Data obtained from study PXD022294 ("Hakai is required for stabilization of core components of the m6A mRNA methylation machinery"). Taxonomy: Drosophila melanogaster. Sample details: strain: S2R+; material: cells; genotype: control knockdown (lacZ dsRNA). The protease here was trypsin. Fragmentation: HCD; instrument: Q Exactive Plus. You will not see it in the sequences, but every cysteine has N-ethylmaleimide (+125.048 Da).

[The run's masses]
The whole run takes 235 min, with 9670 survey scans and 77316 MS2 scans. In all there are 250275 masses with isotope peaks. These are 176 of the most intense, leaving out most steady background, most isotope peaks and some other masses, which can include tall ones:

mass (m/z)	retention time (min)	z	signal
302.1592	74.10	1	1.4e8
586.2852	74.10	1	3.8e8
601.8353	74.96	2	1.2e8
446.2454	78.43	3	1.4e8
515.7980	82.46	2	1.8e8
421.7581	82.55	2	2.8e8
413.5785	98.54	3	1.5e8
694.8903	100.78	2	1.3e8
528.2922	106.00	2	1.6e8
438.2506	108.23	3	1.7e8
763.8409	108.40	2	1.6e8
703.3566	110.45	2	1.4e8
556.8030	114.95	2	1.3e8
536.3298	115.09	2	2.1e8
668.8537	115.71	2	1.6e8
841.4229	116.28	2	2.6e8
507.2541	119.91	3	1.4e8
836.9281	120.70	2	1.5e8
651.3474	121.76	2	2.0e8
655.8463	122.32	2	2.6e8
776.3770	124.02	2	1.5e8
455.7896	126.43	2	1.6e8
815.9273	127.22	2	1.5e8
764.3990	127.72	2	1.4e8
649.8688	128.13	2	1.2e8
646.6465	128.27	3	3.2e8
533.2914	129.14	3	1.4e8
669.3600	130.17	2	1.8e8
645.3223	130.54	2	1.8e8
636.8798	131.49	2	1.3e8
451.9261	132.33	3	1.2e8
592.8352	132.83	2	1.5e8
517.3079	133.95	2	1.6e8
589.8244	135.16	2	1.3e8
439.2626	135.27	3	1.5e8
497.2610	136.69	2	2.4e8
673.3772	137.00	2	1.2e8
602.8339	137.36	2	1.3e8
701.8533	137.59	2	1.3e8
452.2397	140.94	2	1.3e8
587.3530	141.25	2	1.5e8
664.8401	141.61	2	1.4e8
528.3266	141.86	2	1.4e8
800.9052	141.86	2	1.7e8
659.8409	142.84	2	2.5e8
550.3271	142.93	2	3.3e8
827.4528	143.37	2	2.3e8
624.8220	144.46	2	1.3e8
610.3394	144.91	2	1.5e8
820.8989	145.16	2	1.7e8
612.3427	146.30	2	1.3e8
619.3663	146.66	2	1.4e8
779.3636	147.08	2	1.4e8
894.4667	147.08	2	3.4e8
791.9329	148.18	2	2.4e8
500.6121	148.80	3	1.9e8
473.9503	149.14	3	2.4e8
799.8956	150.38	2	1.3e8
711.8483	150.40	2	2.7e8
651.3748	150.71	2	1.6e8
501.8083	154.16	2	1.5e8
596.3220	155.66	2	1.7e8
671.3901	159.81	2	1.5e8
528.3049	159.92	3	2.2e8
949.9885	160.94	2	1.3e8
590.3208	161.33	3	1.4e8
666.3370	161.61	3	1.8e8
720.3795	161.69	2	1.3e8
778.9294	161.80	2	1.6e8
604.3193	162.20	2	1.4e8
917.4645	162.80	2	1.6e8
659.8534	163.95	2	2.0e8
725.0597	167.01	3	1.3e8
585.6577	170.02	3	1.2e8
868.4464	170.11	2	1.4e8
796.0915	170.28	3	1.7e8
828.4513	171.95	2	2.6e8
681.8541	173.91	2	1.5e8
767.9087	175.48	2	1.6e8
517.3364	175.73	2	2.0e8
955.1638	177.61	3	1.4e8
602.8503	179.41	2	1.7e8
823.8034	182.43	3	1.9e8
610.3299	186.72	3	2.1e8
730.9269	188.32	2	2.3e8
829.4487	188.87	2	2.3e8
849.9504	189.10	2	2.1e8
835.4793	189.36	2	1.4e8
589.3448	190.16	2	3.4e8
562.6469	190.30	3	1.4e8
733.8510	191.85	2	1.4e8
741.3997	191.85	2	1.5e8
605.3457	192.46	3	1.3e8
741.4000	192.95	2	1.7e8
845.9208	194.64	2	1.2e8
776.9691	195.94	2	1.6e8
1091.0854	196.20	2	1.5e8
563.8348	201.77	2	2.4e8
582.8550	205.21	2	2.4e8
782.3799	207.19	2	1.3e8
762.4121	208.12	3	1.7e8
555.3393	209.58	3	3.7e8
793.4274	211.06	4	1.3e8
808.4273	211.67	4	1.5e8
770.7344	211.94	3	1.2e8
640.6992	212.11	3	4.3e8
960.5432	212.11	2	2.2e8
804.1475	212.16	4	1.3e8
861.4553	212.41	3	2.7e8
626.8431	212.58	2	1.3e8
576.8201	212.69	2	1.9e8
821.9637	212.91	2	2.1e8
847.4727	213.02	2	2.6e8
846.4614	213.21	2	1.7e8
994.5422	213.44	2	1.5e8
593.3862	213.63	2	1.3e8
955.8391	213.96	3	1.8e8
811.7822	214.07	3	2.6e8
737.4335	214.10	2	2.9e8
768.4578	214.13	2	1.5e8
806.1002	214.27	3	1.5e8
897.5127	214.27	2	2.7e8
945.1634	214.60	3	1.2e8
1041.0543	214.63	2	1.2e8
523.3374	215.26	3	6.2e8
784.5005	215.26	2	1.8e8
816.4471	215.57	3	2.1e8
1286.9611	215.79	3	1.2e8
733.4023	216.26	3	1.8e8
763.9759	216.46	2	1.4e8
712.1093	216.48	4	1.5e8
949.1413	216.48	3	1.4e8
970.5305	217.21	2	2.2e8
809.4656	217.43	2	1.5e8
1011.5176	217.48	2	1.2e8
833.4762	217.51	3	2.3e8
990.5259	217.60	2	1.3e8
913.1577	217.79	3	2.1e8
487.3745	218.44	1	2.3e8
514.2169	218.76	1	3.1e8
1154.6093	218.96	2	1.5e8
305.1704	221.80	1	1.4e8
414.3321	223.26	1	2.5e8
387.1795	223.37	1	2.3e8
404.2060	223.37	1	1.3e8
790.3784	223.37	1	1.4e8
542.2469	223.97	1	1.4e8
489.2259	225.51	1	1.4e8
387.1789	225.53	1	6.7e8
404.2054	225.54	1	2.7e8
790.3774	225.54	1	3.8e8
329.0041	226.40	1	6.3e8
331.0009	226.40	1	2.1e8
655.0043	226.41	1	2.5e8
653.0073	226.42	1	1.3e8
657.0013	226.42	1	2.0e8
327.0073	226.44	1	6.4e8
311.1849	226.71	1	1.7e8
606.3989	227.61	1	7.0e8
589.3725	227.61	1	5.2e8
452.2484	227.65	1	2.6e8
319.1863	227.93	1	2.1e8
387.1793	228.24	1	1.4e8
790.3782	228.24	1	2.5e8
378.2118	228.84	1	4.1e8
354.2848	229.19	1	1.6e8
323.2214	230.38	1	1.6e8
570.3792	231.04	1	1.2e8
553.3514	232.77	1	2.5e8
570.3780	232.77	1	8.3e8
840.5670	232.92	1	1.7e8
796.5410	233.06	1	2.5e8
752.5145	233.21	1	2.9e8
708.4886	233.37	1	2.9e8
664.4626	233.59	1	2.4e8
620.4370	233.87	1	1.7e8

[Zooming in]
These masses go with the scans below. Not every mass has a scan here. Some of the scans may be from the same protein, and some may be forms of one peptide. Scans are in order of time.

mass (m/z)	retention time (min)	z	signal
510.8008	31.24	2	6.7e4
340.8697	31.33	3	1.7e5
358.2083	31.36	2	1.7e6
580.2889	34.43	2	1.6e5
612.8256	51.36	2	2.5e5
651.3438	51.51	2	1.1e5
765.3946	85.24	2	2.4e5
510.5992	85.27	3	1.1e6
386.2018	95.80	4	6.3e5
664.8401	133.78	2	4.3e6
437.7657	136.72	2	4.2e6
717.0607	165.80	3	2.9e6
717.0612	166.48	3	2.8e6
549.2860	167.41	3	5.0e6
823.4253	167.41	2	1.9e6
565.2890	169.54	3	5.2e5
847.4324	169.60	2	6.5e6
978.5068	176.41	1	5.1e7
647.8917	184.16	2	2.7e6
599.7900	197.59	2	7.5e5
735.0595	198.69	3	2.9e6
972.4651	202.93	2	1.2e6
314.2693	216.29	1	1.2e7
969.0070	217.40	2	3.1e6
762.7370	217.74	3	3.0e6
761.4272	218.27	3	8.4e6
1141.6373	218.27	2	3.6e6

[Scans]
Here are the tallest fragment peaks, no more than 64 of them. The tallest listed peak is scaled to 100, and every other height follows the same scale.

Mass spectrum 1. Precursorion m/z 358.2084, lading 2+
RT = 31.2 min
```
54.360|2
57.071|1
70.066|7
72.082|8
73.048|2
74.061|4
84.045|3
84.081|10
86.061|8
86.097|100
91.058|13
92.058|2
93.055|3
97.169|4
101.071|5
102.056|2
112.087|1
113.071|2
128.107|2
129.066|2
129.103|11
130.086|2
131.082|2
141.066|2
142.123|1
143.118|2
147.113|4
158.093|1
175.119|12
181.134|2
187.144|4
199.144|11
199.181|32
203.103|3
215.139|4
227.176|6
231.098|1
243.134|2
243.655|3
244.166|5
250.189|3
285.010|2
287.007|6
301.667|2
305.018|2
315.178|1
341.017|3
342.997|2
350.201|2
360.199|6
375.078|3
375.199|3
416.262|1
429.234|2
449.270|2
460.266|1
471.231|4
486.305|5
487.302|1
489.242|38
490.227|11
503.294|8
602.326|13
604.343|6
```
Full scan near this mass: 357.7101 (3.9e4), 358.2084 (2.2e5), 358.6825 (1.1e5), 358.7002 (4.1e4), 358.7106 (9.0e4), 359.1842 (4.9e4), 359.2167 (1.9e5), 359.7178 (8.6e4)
Assignment: none found

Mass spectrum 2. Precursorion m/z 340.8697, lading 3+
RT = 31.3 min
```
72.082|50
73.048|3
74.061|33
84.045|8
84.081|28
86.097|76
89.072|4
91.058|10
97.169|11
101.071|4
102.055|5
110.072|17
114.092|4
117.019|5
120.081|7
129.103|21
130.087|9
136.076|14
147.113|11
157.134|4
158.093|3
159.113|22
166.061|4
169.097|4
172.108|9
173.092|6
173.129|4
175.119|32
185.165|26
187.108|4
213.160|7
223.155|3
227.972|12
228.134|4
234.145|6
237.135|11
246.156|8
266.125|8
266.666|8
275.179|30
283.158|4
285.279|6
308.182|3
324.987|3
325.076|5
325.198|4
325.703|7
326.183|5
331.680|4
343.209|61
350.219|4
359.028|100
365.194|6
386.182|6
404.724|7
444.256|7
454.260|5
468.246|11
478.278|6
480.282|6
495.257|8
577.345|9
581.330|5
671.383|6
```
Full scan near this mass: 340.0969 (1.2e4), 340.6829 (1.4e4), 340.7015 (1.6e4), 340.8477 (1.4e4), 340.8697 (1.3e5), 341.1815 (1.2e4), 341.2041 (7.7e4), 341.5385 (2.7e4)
Assignment: LVHQVTPAR - very high
From: Telomere-associated protein RIF1 (Rif1, Q9XZ34)
Ions assigned: 72.082 immonium V; 74.061 immonium T; 84.045 immonium Q-NH3; 86.097 immonium L/I; 101.071 immonium Q; 110.072 immonium H; 158.093 y1-NH3; 169.097 PA internal; 172.108 y3++; 175.119 y1; 185.165 a2; 213.160 b2; 228.134 QV internal; 237.135 VH internal; 246.156 y2; 266.125 HQ internal; 325.198 y3-H2O; 326.183 y3-NH3; 343.209 y3; 350.219 b3; 365.194 VHQ internal; 404.724 y7++; 444.256 y4; 454.260 y8++; 478.278 b4; 577.345 b5; 671.383 y6

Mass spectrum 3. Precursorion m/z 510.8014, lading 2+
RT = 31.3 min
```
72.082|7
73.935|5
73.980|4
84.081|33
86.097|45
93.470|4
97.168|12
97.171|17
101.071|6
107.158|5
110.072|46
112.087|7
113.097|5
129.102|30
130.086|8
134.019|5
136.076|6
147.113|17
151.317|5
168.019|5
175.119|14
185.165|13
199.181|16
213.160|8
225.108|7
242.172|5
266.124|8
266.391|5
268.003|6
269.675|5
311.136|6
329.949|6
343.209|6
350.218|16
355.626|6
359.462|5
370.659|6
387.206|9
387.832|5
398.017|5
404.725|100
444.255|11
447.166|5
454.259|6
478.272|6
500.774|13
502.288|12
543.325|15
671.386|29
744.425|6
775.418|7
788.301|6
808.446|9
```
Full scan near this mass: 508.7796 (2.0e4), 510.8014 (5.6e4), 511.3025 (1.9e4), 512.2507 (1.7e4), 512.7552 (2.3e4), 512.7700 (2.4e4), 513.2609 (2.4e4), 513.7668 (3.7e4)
Same neutral mass as scan 2, at another charge and at about the same time. Recurring here: scan 2's b3, b4, y1, y3, y4, y6, y7++ and y8++.
Assignment: LVHQVTPAR - very high
From: Telomere-associated protein RIF1 (Rif1, Q9XZ34)
Ions assigned: 72.082 immonium V; 86.097 immonium L/I; 101.071 immonium Q; 110.072 immonium H; 112.087 immonium R-NH3; 175.119 y1; 185.165 a2; 213.160 b2; 266.124 HQ internal; 343.209 y3; 350.218 b3; 404.725 y7++; 444.255 y4; 454.259 y8++; 478.272 b4; 502.288 precursor-NH3++; 543.325 y5; 671.386 y6; 808.446 y7

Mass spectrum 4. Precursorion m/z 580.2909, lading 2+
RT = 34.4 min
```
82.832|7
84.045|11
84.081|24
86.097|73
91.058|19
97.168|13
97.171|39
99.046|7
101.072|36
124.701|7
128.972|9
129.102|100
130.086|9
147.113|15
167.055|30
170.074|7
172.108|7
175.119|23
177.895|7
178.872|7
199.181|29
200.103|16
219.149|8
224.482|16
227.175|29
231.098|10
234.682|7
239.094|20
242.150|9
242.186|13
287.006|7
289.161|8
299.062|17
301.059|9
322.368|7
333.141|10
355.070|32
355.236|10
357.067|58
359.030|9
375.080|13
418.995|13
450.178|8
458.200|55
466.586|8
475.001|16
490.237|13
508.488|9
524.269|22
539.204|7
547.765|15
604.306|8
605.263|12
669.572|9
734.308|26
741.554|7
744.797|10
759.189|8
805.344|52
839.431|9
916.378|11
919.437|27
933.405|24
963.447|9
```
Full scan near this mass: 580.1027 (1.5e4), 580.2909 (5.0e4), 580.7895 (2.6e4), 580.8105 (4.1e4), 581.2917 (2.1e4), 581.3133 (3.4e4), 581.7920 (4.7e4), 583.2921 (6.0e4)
Assignment: ILQAEDNSGGR - very high
From: Telomere-associated protein RIF1 (Rif1, Q9XZ34)
Ions assigned: 84.045 immonium E-H2O; 86.097 immonium L/I; 101.072 immonium Q; 175.119 y1; 199.181 a2; 227.175 b2; 289.161 y3; 355.236 b3; 458.200 y9-H2O++; 490.237 y5; 605.263 y6; 734.308 y7; 805.344 y8; 916.378 y9-NH3; 933.405 y9

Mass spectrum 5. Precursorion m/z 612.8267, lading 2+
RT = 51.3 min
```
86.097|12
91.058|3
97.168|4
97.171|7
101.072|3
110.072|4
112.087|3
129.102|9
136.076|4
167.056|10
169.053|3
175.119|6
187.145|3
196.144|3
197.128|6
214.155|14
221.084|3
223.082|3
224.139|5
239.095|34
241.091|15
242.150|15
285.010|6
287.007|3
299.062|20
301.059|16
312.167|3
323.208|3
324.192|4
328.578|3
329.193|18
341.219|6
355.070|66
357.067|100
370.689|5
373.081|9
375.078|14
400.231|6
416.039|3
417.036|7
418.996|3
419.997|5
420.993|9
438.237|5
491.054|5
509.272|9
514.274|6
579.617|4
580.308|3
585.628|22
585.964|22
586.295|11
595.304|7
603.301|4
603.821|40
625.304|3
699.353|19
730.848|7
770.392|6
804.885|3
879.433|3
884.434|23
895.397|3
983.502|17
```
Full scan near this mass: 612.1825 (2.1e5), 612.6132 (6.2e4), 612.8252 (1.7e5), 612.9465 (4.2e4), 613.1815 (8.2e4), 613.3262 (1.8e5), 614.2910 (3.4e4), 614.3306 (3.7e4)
Assignment: QLVNAGQNAPGR - very high
From: Telomere-associated protein RIF1 (Rif1, Q9XZ34)
Ions assigned: 86.097 immonium L/I; 101.072 a1; 112.087 immonium R-NH3; 175.119 y1; 214.155 a2; 224.139 b2-H2O; 242.150 b2; 312.167 y3-NH3; 323.208 b3-H2O; 324.192 b3-NH3; 329.193 y3; 341.219 b3; 400.231 y4; 438.237 b4-NH3; 509.272 b5-NH3; 514.274 y5; 603.821 precursor-H2O++; 625.304 y6-NH3; 699.353 y7; 770.392 y8; 879.433 b9-NH3; 884.434 y9; 983.502 y10

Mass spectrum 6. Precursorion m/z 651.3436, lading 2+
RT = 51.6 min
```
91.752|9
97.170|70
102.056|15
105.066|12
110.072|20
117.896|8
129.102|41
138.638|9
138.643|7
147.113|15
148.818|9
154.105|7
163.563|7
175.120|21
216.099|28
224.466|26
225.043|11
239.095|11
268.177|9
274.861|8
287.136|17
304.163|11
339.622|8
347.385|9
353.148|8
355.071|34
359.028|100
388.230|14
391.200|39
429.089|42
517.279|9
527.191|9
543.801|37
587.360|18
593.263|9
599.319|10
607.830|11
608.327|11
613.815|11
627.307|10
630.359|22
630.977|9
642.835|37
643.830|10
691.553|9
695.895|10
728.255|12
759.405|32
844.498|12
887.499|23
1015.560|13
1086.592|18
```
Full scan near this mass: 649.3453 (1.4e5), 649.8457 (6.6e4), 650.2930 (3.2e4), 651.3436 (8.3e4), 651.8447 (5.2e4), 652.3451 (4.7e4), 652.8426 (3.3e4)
Assignment: SQAQKELEAAAR - very high
From: Telomere-associated protein RIF1 (Rif1, Q9XZ34)
Ions assigned: 102.056 immonium E; 175.120 y1; 216.099 b2; 287.136 b3; 388.230 y4; 517.279 y5; 543.801 y10++; 599.319 y11-NH3++; 607.830 y11++; 608.327 y11++ 13C; 630.359 y6; 642.835 precursor-NH3++; 759.405 y7; 887.499 y8; 1015.560 y9; 1086.592 y10

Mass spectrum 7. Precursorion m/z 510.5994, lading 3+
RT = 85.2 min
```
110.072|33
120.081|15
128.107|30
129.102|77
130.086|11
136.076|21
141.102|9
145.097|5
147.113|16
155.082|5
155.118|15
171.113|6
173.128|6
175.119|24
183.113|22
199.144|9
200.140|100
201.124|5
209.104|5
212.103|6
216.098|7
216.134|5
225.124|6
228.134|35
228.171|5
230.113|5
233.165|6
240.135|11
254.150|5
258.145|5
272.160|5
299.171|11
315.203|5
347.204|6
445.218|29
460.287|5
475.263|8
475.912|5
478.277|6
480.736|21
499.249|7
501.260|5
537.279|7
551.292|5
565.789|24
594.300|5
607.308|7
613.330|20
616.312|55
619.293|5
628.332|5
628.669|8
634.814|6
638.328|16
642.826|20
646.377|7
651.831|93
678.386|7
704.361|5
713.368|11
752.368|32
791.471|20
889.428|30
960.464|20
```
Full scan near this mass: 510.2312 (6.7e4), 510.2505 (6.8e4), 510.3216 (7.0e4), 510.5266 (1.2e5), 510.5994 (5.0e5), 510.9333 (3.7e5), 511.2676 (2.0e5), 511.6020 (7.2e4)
Assignment: NLATGLAHNYQTAR - very high
From: Telomere-associated protein RIF1 (Rif1, Q9XZ34)
Ions assigned: 110.072 immonium H; 136.076 immonium Y; 171.113 GL internal; 175.119 y1; 200.140 a2; 209.104 AH internal; 212.103 QT-H2O internal; 228.134 b2; 230.113 QT internal; 254.150 TGL-H2O internal; 272.160 TGL internal; 299.171 b3; 347.204 y3; 445.218 y7++; 475.263 y4; 480.736 y8++; 537.279 y9++; 565.789 y10++; 607.308 y11-H2O++; 616.312 y11++; 638.328 y5; 642.826 b12++; 651.831 y12++; 752.368 y6; 889.428 y7; 960.464 y8

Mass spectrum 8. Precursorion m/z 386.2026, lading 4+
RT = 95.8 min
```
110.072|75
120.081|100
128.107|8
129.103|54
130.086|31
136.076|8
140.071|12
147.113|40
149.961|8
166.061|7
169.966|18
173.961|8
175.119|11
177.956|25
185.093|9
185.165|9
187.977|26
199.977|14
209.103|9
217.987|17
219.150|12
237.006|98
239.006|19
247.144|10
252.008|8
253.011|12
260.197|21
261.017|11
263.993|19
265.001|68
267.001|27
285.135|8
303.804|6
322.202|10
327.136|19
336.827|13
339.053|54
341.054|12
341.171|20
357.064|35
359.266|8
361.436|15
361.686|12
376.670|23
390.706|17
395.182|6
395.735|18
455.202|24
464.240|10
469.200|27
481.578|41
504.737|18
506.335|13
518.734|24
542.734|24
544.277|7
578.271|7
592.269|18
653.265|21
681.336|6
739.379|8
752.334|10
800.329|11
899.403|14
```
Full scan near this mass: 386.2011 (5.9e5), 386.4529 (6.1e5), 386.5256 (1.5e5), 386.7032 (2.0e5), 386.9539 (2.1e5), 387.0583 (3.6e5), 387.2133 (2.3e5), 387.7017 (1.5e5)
Assignment: VHRDEDFHFVLK - very high
From: LD03464p (CG8841, Q52KA6)
Ions assigned: 110.072 immonium H; 120.081 immonium F; 129.103 y1-H2O; 130.086 y1-NH3; 147.113 y1; 260.197 y2; 322.202 y5++; 359.266 y3; 361.436 y11++++; 361.686 y11++++ 13C; 376.670 b6++; 395.182 b9+++; 395.735 y6++; 481.578 y11+++; 506.335 y4; 518.734 b8++; 592.269 b9++; 752.334 b6; 899.403 b7

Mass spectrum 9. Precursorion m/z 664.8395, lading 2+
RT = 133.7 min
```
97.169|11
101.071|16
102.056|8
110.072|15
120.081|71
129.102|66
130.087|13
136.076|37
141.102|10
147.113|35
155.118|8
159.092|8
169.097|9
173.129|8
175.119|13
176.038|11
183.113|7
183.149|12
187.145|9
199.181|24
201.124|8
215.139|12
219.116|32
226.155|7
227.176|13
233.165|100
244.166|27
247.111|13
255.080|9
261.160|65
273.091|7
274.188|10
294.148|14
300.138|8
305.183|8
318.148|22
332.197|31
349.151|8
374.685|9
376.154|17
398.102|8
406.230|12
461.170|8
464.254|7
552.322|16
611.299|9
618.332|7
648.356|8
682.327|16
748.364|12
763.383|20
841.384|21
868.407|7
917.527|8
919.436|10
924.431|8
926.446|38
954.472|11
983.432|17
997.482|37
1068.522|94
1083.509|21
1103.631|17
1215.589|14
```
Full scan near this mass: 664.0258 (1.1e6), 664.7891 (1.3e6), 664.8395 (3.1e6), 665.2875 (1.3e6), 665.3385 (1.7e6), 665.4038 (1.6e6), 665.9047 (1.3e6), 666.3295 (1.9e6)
Assignment: IFAAYDELTSAK - very high
From: Telomere-associated protein RIF1 (Rif1, Q9XZ34)
Ions assigned: 102.056 immonium E; 120.081 immonium F; 129.102 y1-H2O; 130.087 y1-NH3; 136.076 immonium Y; 147.113 y1; 187.145 LT-CO internal; 201.124 y2-NH3; 215.139 LT internal; 233.165 a2; 261.160 b2; 305.183 y3; 332.197 b3; 406.230 y4; 648.356 y6; 763.383 y7; 926.446 y8; 997.482 y9; 1068.522 y10; 1215.589 y11

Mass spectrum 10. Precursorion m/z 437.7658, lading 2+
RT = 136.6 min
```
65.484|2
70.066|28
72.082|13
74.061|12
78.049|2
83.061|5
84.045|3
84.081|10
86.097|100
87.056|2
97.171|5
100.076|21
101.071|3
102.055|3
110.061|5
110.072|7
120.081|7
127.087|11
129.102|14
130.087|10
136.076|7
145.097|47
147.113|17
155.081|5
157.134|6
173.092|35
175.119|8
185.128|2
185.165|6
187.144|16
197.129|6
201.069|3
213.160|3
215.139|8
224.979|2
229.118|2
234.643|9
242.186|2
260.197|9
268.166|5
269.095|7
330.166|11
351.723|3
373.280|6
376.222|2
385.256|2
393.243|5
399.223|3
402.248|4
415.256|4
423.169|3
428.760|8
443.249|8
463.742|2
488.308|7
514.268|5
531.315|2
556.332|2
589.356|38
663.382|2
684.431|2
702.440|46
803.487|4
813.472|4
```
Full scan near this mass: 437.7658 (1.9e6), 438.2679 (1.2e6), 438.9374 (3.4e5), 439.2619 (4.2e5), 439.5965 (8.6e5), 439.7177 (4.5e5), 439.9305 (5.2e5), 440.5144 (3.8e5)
Assignment: ATLTDLLK - very high
From: Telomere-associated protein RIF1 (Rif1, Q9XZ34)
Ions assigned: 74.061 immonium T; 84.081 immonium K-NH3; 86.097 immonium L/I; 129.102 y1-H2O; 130.087 y1-NH3; 145.097 a2; 147.113 y1; 155.081 b2-H2O; 173.092 b2; 187.144 TL-CO internal; 197.129 TL-H2O internal; 215.139 TL internal; 229.118 DL internal; 242.186 y2-H2O; 260.197 y2; 268.166 b3-H2O; 330.166 LTD internal; 351.723 y6++; 373.280 y3; 393.243 y7-H2O++; 402.248 y7++; 428.760 precursor-H2O++; 443.249 LTDL internal; 488.308 y4; 589.356 y5; 684.431 y6-H2O; 702.440 y6; 803.487 y7

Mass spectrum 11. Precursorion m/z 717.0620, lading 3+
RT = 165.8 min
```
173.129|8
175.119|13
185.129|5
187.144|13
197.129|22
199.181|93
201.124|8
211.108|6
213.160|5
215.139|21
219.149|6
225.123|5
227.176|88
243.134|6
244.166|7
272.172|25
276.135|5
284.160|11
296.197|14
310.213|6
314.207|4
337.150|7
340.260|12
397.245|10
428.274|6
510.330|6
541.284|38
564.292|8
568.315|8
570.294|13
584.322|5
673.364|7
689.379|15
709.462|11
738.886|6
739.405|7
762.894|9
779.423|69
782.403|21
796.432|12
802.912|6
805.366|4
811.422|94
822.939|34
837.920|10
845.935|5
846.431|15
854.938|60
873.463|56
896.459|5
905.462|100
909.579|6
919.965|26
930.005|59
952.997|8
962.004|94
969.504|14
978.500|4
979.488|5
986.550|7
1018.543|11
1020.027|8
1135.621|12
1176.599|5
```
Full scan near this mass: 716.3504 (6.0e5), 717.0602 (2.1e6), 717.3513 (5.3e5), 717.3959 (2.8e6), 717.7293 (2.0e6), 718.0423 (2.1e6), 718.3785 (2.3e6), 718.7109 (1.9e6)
Assignment: ILLTSPM(+15.99)GTTSTLLFERPR - very high
From: Furin-like protease 2 (Fur2, P30432)
Ions assigned: 175.119 y1; 199.181 a2; 227.176 b2; 272.172 y2; 340.260 b3; 428.274 y3; 510.330 b5-H2O; 689.379 y12++; 762.894 y13++; 779.423 y14-CH4SO++; 802.912 y14-NH3++; 811.422 y14++; 822.939 y15-CH4SO++; 845.935 y15-H2O++; 846.431 y15-NH3++; 854.938 y15++; 873.463 y16-CH4SO++; 896.459 y16-H2O++; 905.462 y16++; 930.005 y17-CH4SO++; 952.997 y17-H2O++; 962.004 y17++; 986.550 y18-CH4SO++; 1018.543 y18++
Looks chimeric with: ITVFQSCLPNKGPGALEPR (3+, m/z 718.04): 215.139 b2; 314.207 b3; 739.405 y7; 796.432 y8; 1135.621 y11

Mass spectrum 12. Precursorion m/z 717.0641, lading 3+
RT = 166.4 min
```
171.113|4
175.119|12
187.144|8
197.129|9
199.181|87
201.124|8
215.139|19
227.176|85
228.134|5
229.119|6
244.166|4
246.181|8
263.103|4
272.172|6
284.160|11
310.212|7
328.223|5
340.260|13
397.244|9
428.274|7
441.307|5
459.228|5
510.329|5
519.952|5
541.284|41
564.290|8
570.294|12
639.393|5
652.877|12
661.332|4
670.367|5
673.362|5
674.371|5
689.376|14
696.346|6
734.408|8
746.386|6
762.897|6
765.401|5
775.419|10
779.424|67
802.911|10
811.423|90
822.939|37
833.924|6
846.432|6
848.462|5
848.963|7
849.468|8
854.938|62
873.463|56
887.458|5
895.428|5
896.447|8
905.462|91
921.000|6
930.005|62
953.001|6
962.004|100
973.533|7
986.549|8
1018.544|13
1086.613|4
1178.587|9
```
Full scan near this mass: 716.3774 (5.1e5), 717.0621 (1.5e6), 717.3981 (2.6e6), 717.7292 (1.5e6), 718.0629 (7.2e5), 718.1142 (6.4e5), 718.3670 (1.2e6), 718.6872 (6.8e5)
Same precursor as scan 11. The peaks in common include that scan's y3, y12++, y13++, y14++, y15++, y16++, y17++ and y18++.
Assignment: ILLTSPM(+15.99)GTTSTLLFERPR - very high
From: Furin-like protease 2 (Fur2, P30432)
Ions assigned: 175.119 y1; 187.144 LT-CO internal; 197.129 LT-H2O internal; 199.181 a2; 215.139 LT internal; 227.176 b2; 272.172 y2; 310.212 LLT-H2O internal; 328.223 LLT internal; 340.260 b3; 428.274 y3; 441.307 b4; 510.329 b5-H2O; 689.376 y12++; 762.897 y13++; 779.424 y14-CH4SO++; 802.911 y14-NH3++; 811.423 y14++; 822.939 y15-CH4SO++; 846.432 y15-NH3++; 854.938 y15++; 873.463 y16-CH4SO++; 905.462 y16++; 930.005 y17-CH4SO++; 953.001 y17-H2O++; 962.004 y17++; 986.549 y18-CH4SO++; 1018.544 y18++

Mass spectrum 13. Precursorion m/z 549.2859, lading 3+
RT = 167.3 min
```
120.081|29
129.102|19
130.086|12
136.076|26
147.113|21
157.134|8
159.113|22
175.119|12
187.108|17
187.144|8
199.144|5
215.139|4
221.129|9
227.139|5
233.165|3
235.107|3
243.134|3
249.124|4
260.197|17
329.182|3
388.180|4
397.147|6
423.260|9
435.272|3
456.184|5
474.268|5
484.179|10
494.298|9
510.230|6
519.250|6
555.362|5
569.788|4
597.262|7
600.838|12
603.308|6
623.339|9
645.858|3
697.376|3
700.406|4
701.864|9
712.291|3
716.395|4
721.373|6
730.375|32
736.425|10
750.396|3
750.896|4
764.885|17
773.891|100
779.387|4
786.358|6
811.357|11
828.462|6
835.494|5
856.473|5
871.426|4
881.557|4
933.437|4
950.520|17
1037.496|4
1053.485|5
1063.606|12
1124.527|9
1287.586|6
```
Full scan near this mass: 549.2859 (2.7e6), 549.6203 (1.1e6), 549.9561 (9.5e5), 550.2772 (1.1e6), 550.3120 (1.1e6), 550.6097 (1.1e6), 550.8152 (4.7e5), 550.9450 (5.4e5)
Assignment: VSGSDHLDVLEAYLK - very high
From: Telomere-associated protein RIF1 (Rif1, Q9XZ34)
Ions assigned: 129.102 y1-H2O; 130.086 y1-NH3; 136.076 immonium Y; 147.113 y1; 159.113 a2; 187.108 b2; 215.139 LE-CO internal; 235.107 AY internal; 243.134 LE internal; 260.197 y2; 397.147 GSDH internal; 423.260 y3; 494.298 y4; 600.838 y10++; 623.339 y5; 701.864 y12++; 721.373 y13-H2O++; 730.375 y13++; 736.425 y6; 764.885 y14-H2O++; 773.891 y14++; 811.357 b8; 835.494 y7; 950.520 y8; 1063.606 y9

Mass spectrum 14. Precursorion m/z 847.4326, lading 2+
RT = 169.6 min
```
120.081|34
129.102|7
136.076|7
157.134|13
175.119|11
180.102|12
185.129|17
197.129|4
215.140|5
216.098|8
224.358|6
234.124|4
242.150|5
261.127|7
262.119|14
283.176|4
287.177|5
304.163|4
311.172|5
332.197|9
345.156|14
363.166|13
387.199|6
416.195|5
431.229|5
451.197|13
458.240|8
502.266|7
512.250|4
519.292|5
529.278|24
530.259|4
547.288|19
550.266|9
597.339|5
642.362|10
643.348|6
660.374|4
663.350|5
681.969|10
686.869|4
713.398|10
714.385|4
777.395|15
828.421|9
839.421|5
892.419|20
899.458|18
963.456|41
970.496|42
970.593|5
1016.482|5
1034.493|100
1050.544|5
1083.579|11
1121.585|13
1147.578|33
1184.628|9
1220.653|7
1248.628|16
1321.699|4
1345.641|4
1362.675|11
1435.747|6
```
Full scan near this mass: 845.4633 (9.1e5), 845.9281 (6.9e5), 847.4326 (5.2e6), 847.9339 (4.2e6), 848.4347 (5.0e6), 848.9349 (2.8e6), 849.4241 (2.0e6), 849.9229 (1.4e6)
Assignment: ALFNTIAADNLVM(+15.99)ER - very high
From: Telomere-associated protein RIF1 (Rif1, Q9XZ34)
Ions assigned: 120.081 immonium F; 157.134 a2; 175.119 y1; 185.129 b2; 197.129 TI-H2O internal; 215.140 TI internal; 216.098 NT internal; 234.124 FN-CO internal; 262.119 FN internal; 304.163 y2; 332.197 b3; 345.156 FNT-H2O internal; 363.166 FNT internal; 387.199 y3-CH4SO; 451.197 y3; 519.292 a5; 529.278 b5-H2O; 530.259 b5-NH3; 547.288 b5; 550.266 y4; 642.362 b6-H2O; 643.348 b6-NH3; 660.374 b6; 663.350 y5; 713.398 b7-H2O; 714.385 b7-NH3; 777.395 y6; 828.421 y7-CH4SO; 892.419 y7; 899.458 b9-H2O; 963.456 y8; 970.496 y9-CH4SO; 1016.482 y9-H2O; 1034.493 y9; 1083.579 y10-CH4SO; 1147.578 y10; 1184.628 y11-CH4SO; 1248.628 y11; 1345.641 y12-NH3; 1362.675 y12

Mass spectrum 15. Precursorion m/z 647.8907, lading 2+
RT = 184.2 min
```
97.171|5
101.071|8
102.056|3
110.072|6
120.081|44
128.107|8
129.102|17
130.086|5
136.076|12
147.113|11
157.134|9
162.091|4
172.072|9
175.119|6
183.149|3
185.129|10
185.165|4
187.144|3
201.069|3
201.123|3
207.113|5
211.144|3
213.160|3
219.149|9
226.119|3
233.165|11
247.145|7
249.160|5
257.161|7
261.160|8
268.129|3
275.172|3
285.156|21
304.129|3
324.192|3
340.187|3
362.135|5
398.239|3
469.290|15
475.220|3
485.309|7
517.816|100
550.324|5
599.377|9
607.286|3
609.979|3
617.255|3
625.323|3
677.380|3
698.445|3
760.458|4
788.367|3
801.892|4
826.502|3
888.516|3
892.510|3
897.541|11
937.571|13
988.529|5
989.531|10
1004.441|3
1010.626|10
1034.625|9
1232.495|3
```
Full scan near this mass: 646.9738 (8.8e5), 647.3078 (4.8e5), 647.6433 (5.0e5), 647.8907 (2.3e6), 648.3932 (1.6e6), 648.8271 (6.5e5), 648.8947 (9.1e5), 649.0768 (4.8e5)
Assignment: IFPPELLPIQK - low; else NGLLAQVPEILK - very low
From: Phosphatidylinositol 4-kinase alpha (Pi4KIIIalpha, M9PDM4), if the peptide is right
Ions assigned for the leading candidate: 101.071 immonium Q; 102.056 immonium E; 120.081 immonium F; 129.102 y1-H2O; 130.086 y1-NH3; 147.113 y1; 183.149 LP-CO internal; 211.144 LP internal; 233.165 a2; 257.161 y2-H2O; 261.160 b2; 275.172 y2; 340.187 PEL internal; 469.290 y8++; 485.309 y4; 517.816 y9++; 550.324 PPELL internal; 937.571 y8; 1034.625 y9

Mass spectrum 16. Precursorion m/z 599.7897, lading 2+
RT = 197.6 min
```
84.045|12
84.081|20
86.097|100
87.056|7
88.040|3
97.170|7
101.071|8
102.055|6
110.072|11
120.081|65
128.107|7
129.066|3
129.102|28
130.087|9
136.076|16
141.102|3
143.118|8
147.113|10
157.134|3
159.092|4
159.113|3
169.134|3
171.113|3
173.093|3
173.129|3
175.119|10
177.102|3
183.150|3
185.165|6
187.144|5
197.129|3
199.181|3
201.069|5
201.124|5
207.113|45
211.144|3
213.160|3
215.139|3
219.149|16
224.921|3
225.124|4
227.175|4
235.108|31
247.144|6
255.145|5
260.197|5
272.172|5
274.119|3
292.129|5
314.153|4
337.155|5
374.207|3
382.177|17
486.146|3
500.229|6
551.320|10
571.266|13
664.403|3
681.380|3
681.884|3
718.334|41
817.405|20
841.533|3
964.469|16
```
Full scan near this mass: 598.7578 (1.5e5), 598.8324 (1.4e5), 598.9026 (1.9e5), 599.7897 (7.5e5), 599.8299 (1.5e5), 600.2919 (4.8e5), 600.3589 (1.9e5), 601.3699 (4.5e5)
Assignment: SFFVFACPR - very high
From: Eukaryotic translation initiation factor 3 subunit L (eIF3l, Q9VTU4)
Ions assigned: 120.081 immonium F; 175.119 y1; 207.113 a2; 219.149 FV-CO internal; 235.108 b2; 247.144 FV internal; 255.145 y2-NH3; 272.172 y2; 382.177 b3; 500.229 y3; 571.266 y4; 718.334 y5; 817.405 y6; 964.469 y7

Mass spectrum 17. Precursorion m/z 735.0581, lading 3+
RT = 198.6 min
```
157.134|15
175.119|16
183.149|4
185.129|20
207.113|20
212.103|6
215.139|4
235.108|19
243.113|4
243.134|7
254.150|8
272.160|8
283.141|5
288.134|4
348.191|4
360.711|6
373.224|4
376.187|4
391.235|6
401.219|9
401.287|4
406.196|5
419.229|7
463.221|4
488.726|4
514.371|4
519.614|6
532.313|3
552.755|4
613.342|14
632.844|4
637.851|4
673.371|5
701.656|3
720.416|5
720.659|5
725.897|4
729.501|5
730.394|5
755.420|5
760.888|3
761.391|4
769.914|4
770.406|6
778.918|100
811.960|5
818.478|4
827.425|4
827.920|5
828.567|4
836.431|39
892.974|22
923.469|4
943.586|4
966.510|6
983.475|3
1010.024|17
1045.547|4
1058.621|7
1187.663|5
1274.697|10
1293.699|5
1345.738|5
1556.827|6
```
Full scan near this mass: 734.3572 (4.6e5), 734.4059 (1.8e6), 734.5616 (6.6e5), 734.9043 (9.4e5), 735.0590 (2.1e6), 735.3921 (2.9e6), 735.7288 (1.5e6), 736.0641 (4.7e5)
Assignment: LASFIDPNASEDDVSKLLIR - very high
From: Eukaryotic translation initiation factor 3 subunit L (eIF3l, Q9VTU4)
Ions assigned: 157.134 a2; 175.119 y1; 185.129 b2; 207.113 SF-CO internal; 212.103 PN internal; 235.108 SF internal; 254.150 b3-H2O; 272.160 b3; 283.141 PNA internal; 348.191 SFI internal; 376.187 FID internal; 391.235 a4; 401.219 b4-H2O; 401.287 y3; 419.229 b4; 463.221 SFID internal; 514.371 y4; 532.313 b5; 637.851 y11++; 673.371 y12++; 729.501 y6; 730.394 y13++; 769.914 y14-H2O++; 770.406 y14-NH3++; 778.918 y14++; 827.425 y15-H2O++; 827.920 y15-NH3++; 828.567 y7; 836.431 y15++; 892.974 y16++; 943.586 y8; 966.510 y17++; 1010.024 y18++; 1045.547 y19++; 1058.621 y9; 1187.663 y10; 1274.697 y11; 1345.738 y12; 1556.827 y14

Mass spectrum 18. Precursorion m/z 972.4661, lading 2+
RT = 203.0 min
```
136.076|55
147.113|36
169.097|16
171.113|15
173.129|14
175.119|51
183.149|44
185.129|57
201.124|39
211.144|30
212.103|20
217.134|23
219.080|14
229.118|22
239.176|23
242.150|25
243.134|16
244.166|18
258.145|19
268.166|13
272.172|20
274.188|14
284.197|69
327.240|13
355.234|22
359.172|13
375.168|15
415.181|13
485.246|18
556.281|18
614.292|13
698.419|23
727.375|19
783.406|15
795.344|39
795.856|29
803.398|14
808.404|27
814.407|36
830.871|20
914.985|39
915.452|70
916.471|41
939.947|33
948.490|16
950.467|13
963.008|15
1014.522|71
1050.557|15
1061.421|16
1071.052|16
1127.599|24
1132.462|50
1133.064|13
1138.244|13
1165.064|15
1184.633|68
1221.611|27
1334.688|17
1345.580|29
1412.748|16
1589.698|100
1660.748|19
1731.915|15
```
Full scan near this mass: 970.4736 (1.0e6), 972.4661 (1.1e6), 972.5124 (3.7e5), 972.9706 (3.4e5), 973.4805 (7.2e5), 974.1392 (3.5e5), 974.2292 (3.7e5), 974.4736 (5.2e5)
Assignment: LAVAPFNVACCSEIEK - high
From: Telomere-associated protein RIF1 (Rif1, Q9XZ34)
Ions assigned: 147.113 y1; 185.129 b2; 242.150 AVA internal; 258.145 y2-H2O; 268.166 VAP internal; 284.197 b3; 327.240 a4; 355.234 b4; 359.172 PFN internal; 795.344 y12++; 830.871 y13++; 1061.421 y7; 1132.462 y8; 1345.580 y10; 1589.698 y12; 1660.748 y13

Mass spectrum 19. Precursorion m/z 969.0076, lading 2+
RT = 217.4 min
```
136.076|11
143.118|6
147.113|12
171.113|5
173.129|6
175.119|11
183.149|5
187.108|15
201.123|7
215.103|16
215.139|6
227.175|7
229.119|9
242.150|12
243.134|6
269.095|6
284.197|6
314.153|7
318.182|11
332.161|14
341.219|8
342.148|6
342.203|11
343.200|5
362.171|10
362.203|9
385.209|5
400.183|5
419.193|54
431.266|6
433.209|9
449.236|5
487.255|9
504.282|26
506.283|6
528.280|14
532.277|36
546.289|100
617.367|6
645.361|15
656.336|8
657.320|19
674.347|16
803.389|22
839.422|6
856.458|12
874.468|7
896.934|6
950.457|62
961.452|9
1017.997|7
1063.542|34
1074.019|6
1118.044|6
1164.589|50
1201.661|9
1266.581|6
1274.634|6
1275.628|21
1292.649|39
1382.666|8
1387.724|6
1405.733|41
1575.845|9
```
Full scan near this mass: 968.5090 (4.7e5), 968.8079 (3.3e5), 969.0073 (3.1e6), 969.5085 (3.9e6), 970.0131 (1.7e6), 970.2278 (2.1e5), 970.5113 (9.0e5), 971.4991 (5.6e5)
Assignment: DVFGLLQTIFEQPSSQK - very high
From: Telomere-associated protein RIF1 (Rif1, Q9XZ34)
Ions assigned: 143.118 GL-CO internal; 147.113 y1; 171.113 GL internal; 187.108 a2; 215.103 b2; 215.139 TI internal; 227.175 LL internal; 242.150 LQ internal; 284.197 GLL internal; 318.182 FGL internal; 343.200 LQT internal; 362.171 b3; 362.203 y3; 400.183 QPSS internal; 419.193 b4; 431.266 FGLL internal; 449.236 y4; 504.282 a5; 528.280 y5-H2O; 532.277 b5; 546.289 y5; 617.367 a6; 645.361 b6; 656.336 y6-H2O; 657.320 y6-NH3; 674.347 y6; 803.389 y7; 856.458 b8-H2O; 874.468 b8; 950.457 y8; 1063.542 y9; 1164.589 y10; 1274.634 y11-H2O; 1275.628 y11-NH3; 1292.649 y11; 1387.724 y12-H2O; 1405.733 y12; 1575.845 y14

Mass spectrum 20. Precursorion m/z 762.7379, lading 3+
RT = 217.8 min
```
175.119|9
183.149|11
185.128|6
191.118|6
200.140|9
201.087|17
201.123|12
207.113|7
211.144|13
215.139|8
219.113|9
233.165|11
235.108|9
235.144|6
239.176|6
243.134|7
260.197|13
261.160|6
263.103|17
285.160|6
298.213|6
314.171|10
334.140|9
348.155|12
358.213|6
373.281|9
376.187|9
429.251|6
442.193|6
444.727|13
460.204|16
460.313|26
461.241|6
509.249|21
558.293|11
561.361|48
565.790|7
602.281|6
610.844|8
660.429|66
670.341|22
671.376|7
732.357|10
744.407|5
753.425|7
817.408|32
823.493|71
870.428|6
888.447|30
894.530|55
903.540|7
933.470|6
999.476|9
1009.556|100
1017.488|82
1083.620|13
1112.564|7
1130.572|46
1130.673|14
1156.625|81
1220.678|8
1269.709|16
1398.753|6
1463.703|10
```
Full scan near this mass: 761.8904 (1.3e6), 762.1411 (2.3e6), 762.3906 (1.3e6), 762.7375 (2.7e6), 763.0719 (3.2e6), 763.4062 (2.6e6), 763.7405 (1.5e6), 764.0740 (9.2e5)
Assignment: SKDEPLFAELFDAYVTSLIK - very high
From: Telomere-associated protein RIF1 (Rif1, Q9XZ34)
Ions assigned: 183.149 PL-CO internal; 191.118 FA-CO internal; 201.087 AE internal; 201.123 VT internal; 207.113 AY-CO internal; 211.144 PL internal; 215.139 EL-CO internal; 219.113 FA internal; 233.165 LF-CO internal; 235.108 AY internal; 243.134 EL internal; 260.197 y2; 261.160 LF internal; 263.103 FD internal; 314.171 AEL internal; 334.140 FDA internal; 348.155 FAE internal; 358.213 PLF internal; 373.281 y3; 376.187 LFD internal; 429.251 PLFA internal; 442.193 b4-H2O; 444.727 b8++; 460.204 b4; 460.313 y4; 461.241 LFAE internal; 509.249 b9++; 558.293 PLFAE internal; 561.361 y5; 565.790 b10++; 660.429 y6; 670.341 b6; 671.376 PLFAEL internal; 732.357 b13++; 817.408 b7; 823.493 y7; 870.428 b8-H2O; 888.447 b8; 894.530 y8; 999.476 b9-H2O; 1009.556 y9; 1017.488 b9; 1112.564 b10-H2O; 1130.572 b10; 1156.625 y10; 1269.709 y11; 1398.753 y12; 1463.703 b13

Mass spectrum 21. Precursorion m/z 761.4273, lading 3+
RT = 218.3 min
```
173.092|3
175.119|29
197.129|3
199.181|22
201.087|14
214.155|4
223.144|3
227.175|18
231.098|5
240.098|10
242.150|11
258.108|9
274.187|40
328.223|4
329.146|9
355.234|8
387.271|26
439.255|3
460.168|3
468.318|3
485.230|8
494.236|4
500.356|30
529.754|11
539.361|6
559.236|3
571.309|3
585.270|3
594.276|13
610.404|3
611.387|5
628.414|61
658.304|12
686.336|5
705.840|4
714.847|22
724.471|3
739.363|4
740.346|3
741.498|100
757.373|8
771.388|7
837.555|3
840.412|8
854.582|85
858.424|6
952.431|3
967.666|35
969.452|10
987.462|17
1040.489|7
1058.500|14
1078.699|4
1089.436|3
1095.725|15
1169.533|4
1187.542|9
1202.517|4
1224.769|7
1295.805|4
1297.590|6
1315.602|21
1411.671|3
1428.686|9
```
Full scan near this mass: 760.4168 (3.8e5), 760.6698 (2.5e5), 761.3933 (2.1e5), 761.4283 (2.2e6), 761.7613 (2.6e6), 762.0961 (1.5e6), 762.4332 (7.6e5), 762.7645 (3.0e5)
Assignment: LLTENDATEAEQLLLQLLVR - very high
From: Telomere-associated protein RIF1 (Rif1, Q9XZ34)
Ions assigned: 173.092 AT internal; 175.119 y1; 199.181 a2; 201.087 EA internal; 214.155 QL-CO internal; 227.175 b2; 231.098 TE internal; 240.098 EQ-H2O internal; 242.150 QL internal; 258.108 EQ internal; 274.187 y2; 328.223 b3; 329.146 AEQ internal; 355.234 QLL internal; 387.271 y3; 439.255 b4-H2O; 460.168 TEND internal; 468.318 QLLL internal; 500.356 y4; 571.309 b5; 611.387 y5-NH3; 628.414 y5; 686.336 b6; 724.471 y6-NH3; 739.363 b7-H2O; 740.346 b7-NH3; 741.498 y6; 757.373 b7; 837.555 y7-NH3; 840.412 b8-H2O; 854.582 y7; 858.424 b8; 967.666 y8; 969.452 b9-H2O; 987.462 b9; 1040.489 b10-H2O; 1058.500 b10; 1078.699 y9-NH3; 1095.725 y9; 1169.533 b11-H2O; 1187.542 b11; 1224.769 y10; 1295.805 y11; 1297.590 b12-H2O; 1315.602 b12; 1411.671 b13-NH3; 1428.686 b13

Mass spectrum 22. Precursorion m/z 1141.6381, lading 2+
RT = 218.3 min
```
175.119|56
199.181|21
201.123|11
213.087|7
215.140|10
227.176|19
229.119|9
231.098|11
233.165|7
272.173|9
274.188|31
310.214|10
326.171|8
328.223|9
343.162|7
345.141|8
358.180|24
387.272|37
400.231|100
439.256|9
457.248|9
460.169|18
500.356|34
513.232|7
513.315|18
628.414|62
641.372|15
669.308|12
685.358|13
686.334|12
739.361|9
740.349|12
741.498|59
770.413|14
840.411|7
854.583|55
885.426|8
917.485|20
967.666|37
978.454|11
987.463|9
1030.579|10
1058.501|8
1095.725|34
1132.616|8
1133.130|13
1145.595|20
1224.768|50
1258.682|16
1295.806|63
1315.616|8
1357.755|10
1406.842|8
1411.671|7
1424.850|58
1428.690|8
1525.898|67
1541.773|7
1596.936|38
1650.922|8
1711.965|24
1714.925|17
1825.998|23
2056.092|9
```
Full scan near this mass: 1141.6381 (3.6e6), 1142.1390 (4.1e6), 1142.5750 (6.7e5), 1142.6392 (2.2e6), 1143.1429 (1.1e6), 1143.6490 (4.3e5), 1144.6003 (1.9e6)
Same neutral mass as scan 21, in a different charge state and at about the same time. Recurring here: scan 21's y4, y5, y6, y7, y8, y9, y10 and y11.
Assignment: LLTENDATEAEQLLLQLLVR - very high
From: Telomere-associated protein RIF1 (Rif1, Q9XZ34)
Ions assigned: 175.119 y1; 199.181 a2; 213.087 TE-H2O internal; 215.140 LT internal; 227.176 b2; 231.098 TE internal; 274.188 y2; 310.214 b3-H2O; 328.223 b3; 345.141 TEN internal; 387.272 y3; 439.256 b4-H2O; 460.169 TEND internal; 500.356 y4; 628.414 y5; 669.308 b6-NH3; 686.334 b6; 739.361 b7-H2O; 740.349 b7-NH3; 741.498 y6; 840.411 b8-H2O; 854.583 y7; 967.666 y8; 987.463 b9; 1058.501 b10; 1095.725 y9; 1133.130 precursor-NH3++; 1224.768 y10; 1295.806 y11; 1406.842 y12-H2O; 1411.671 b13-NH3; 1424.850 y12; 1428.690 b13; 1525.898 y13; 1541.773 b14; 1596.936 y14; 1711.965 y15; 1825.998 y16; 2056.092 y18

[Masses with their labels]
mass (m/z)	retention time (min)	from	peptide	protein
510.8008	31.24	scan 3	LVHQVTPAR	Rif1
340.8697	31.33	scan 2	LVHQVTPAR	Rif1
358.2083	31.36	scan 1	unassigned	-
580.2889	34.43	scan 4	ILQAEDNSGGR	Rif1
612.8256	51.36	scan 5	QLVNAGQNAPGR	Rif1
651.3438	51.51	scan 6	SQAQKELEAAAR	Rif1
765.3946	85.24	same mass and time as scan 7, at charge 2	NLATGLAHNYQTAR	Rif1
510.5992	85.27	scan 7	NLATGLAHNYQTAR	Rif1
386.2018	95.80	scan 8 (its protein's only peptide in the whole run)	VHRDEDFHFVLK	LD03464p (Q52KA6) (rests on one peptide)
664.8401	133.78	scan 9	IFAAYDELTSAK	Rif1
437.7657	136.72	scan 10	ATLTDLLK	Rif1
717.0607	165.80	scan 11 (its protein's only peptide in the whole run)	ILLTSPM(+15.99)GTTSTLLFERPR	Fur2 (rests on one peptide)
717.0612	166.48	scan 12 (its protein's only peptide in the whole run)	ILLTSPM(+15.99)GTTSTLLFERPR	Fur2 (rests on one peptide)
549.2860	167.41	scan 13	VSGSDHLDVLEAYLK	Rif1
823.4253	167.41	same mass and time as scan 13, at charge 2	VSGSDHLDVLEAYLK	Rif1
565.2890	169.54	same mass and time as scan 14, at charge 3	ALFNTIAADNLVM(+15.99)ER	Rif1
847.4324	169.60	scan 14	ALFNTIAADNLVM(+15.99)ER	Rif1
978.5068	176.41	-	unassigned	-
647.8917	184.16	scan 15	IFPPELLPIQK (uncertain)	Pi4KIIIalpha, if the peptide is right
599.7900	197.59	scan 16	SFFVFACPR	eIF3l
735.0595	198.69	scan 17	LASFIDPNASEDDVSKLLIR	eIF3l
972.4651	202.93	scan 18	LAVAPFNVACCSEIEK	Rif1
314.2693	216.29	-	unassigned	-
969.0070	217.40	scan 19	DVFGLLQTIFEQPSSQK	Rif1
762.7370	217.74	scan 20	SKDEPLFAELFDAYVTSLIK	Rif1
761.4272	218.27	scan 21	LLTENDATEAEQLLLQLLVR	Rif1
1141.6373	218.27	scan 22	LLTENDATEAEQLLLQLLVR	Rif1

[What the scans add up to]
- Scans 2, 3, 4, 5, 6, 7, 9, 10, 13, 14, 18, 19, 20, 21 and 22: 13 peptides of Telomere-associated protein RIF1 (Rif1, Q9XZ34). These scans cover residues 183-194, 254-267, 327-346, 355-381, 385-414, 538-549, 558-585, 597-613, 798-809 and 1014-1022 of its 1416 residues.
- Scans 16 and 17: 2 peptides of Eukaryotic translation initiation factor 3 subunit L (eIF3l, Q9VTU4). These scans cover residues 383-391 and 447-466 of its 539 residues.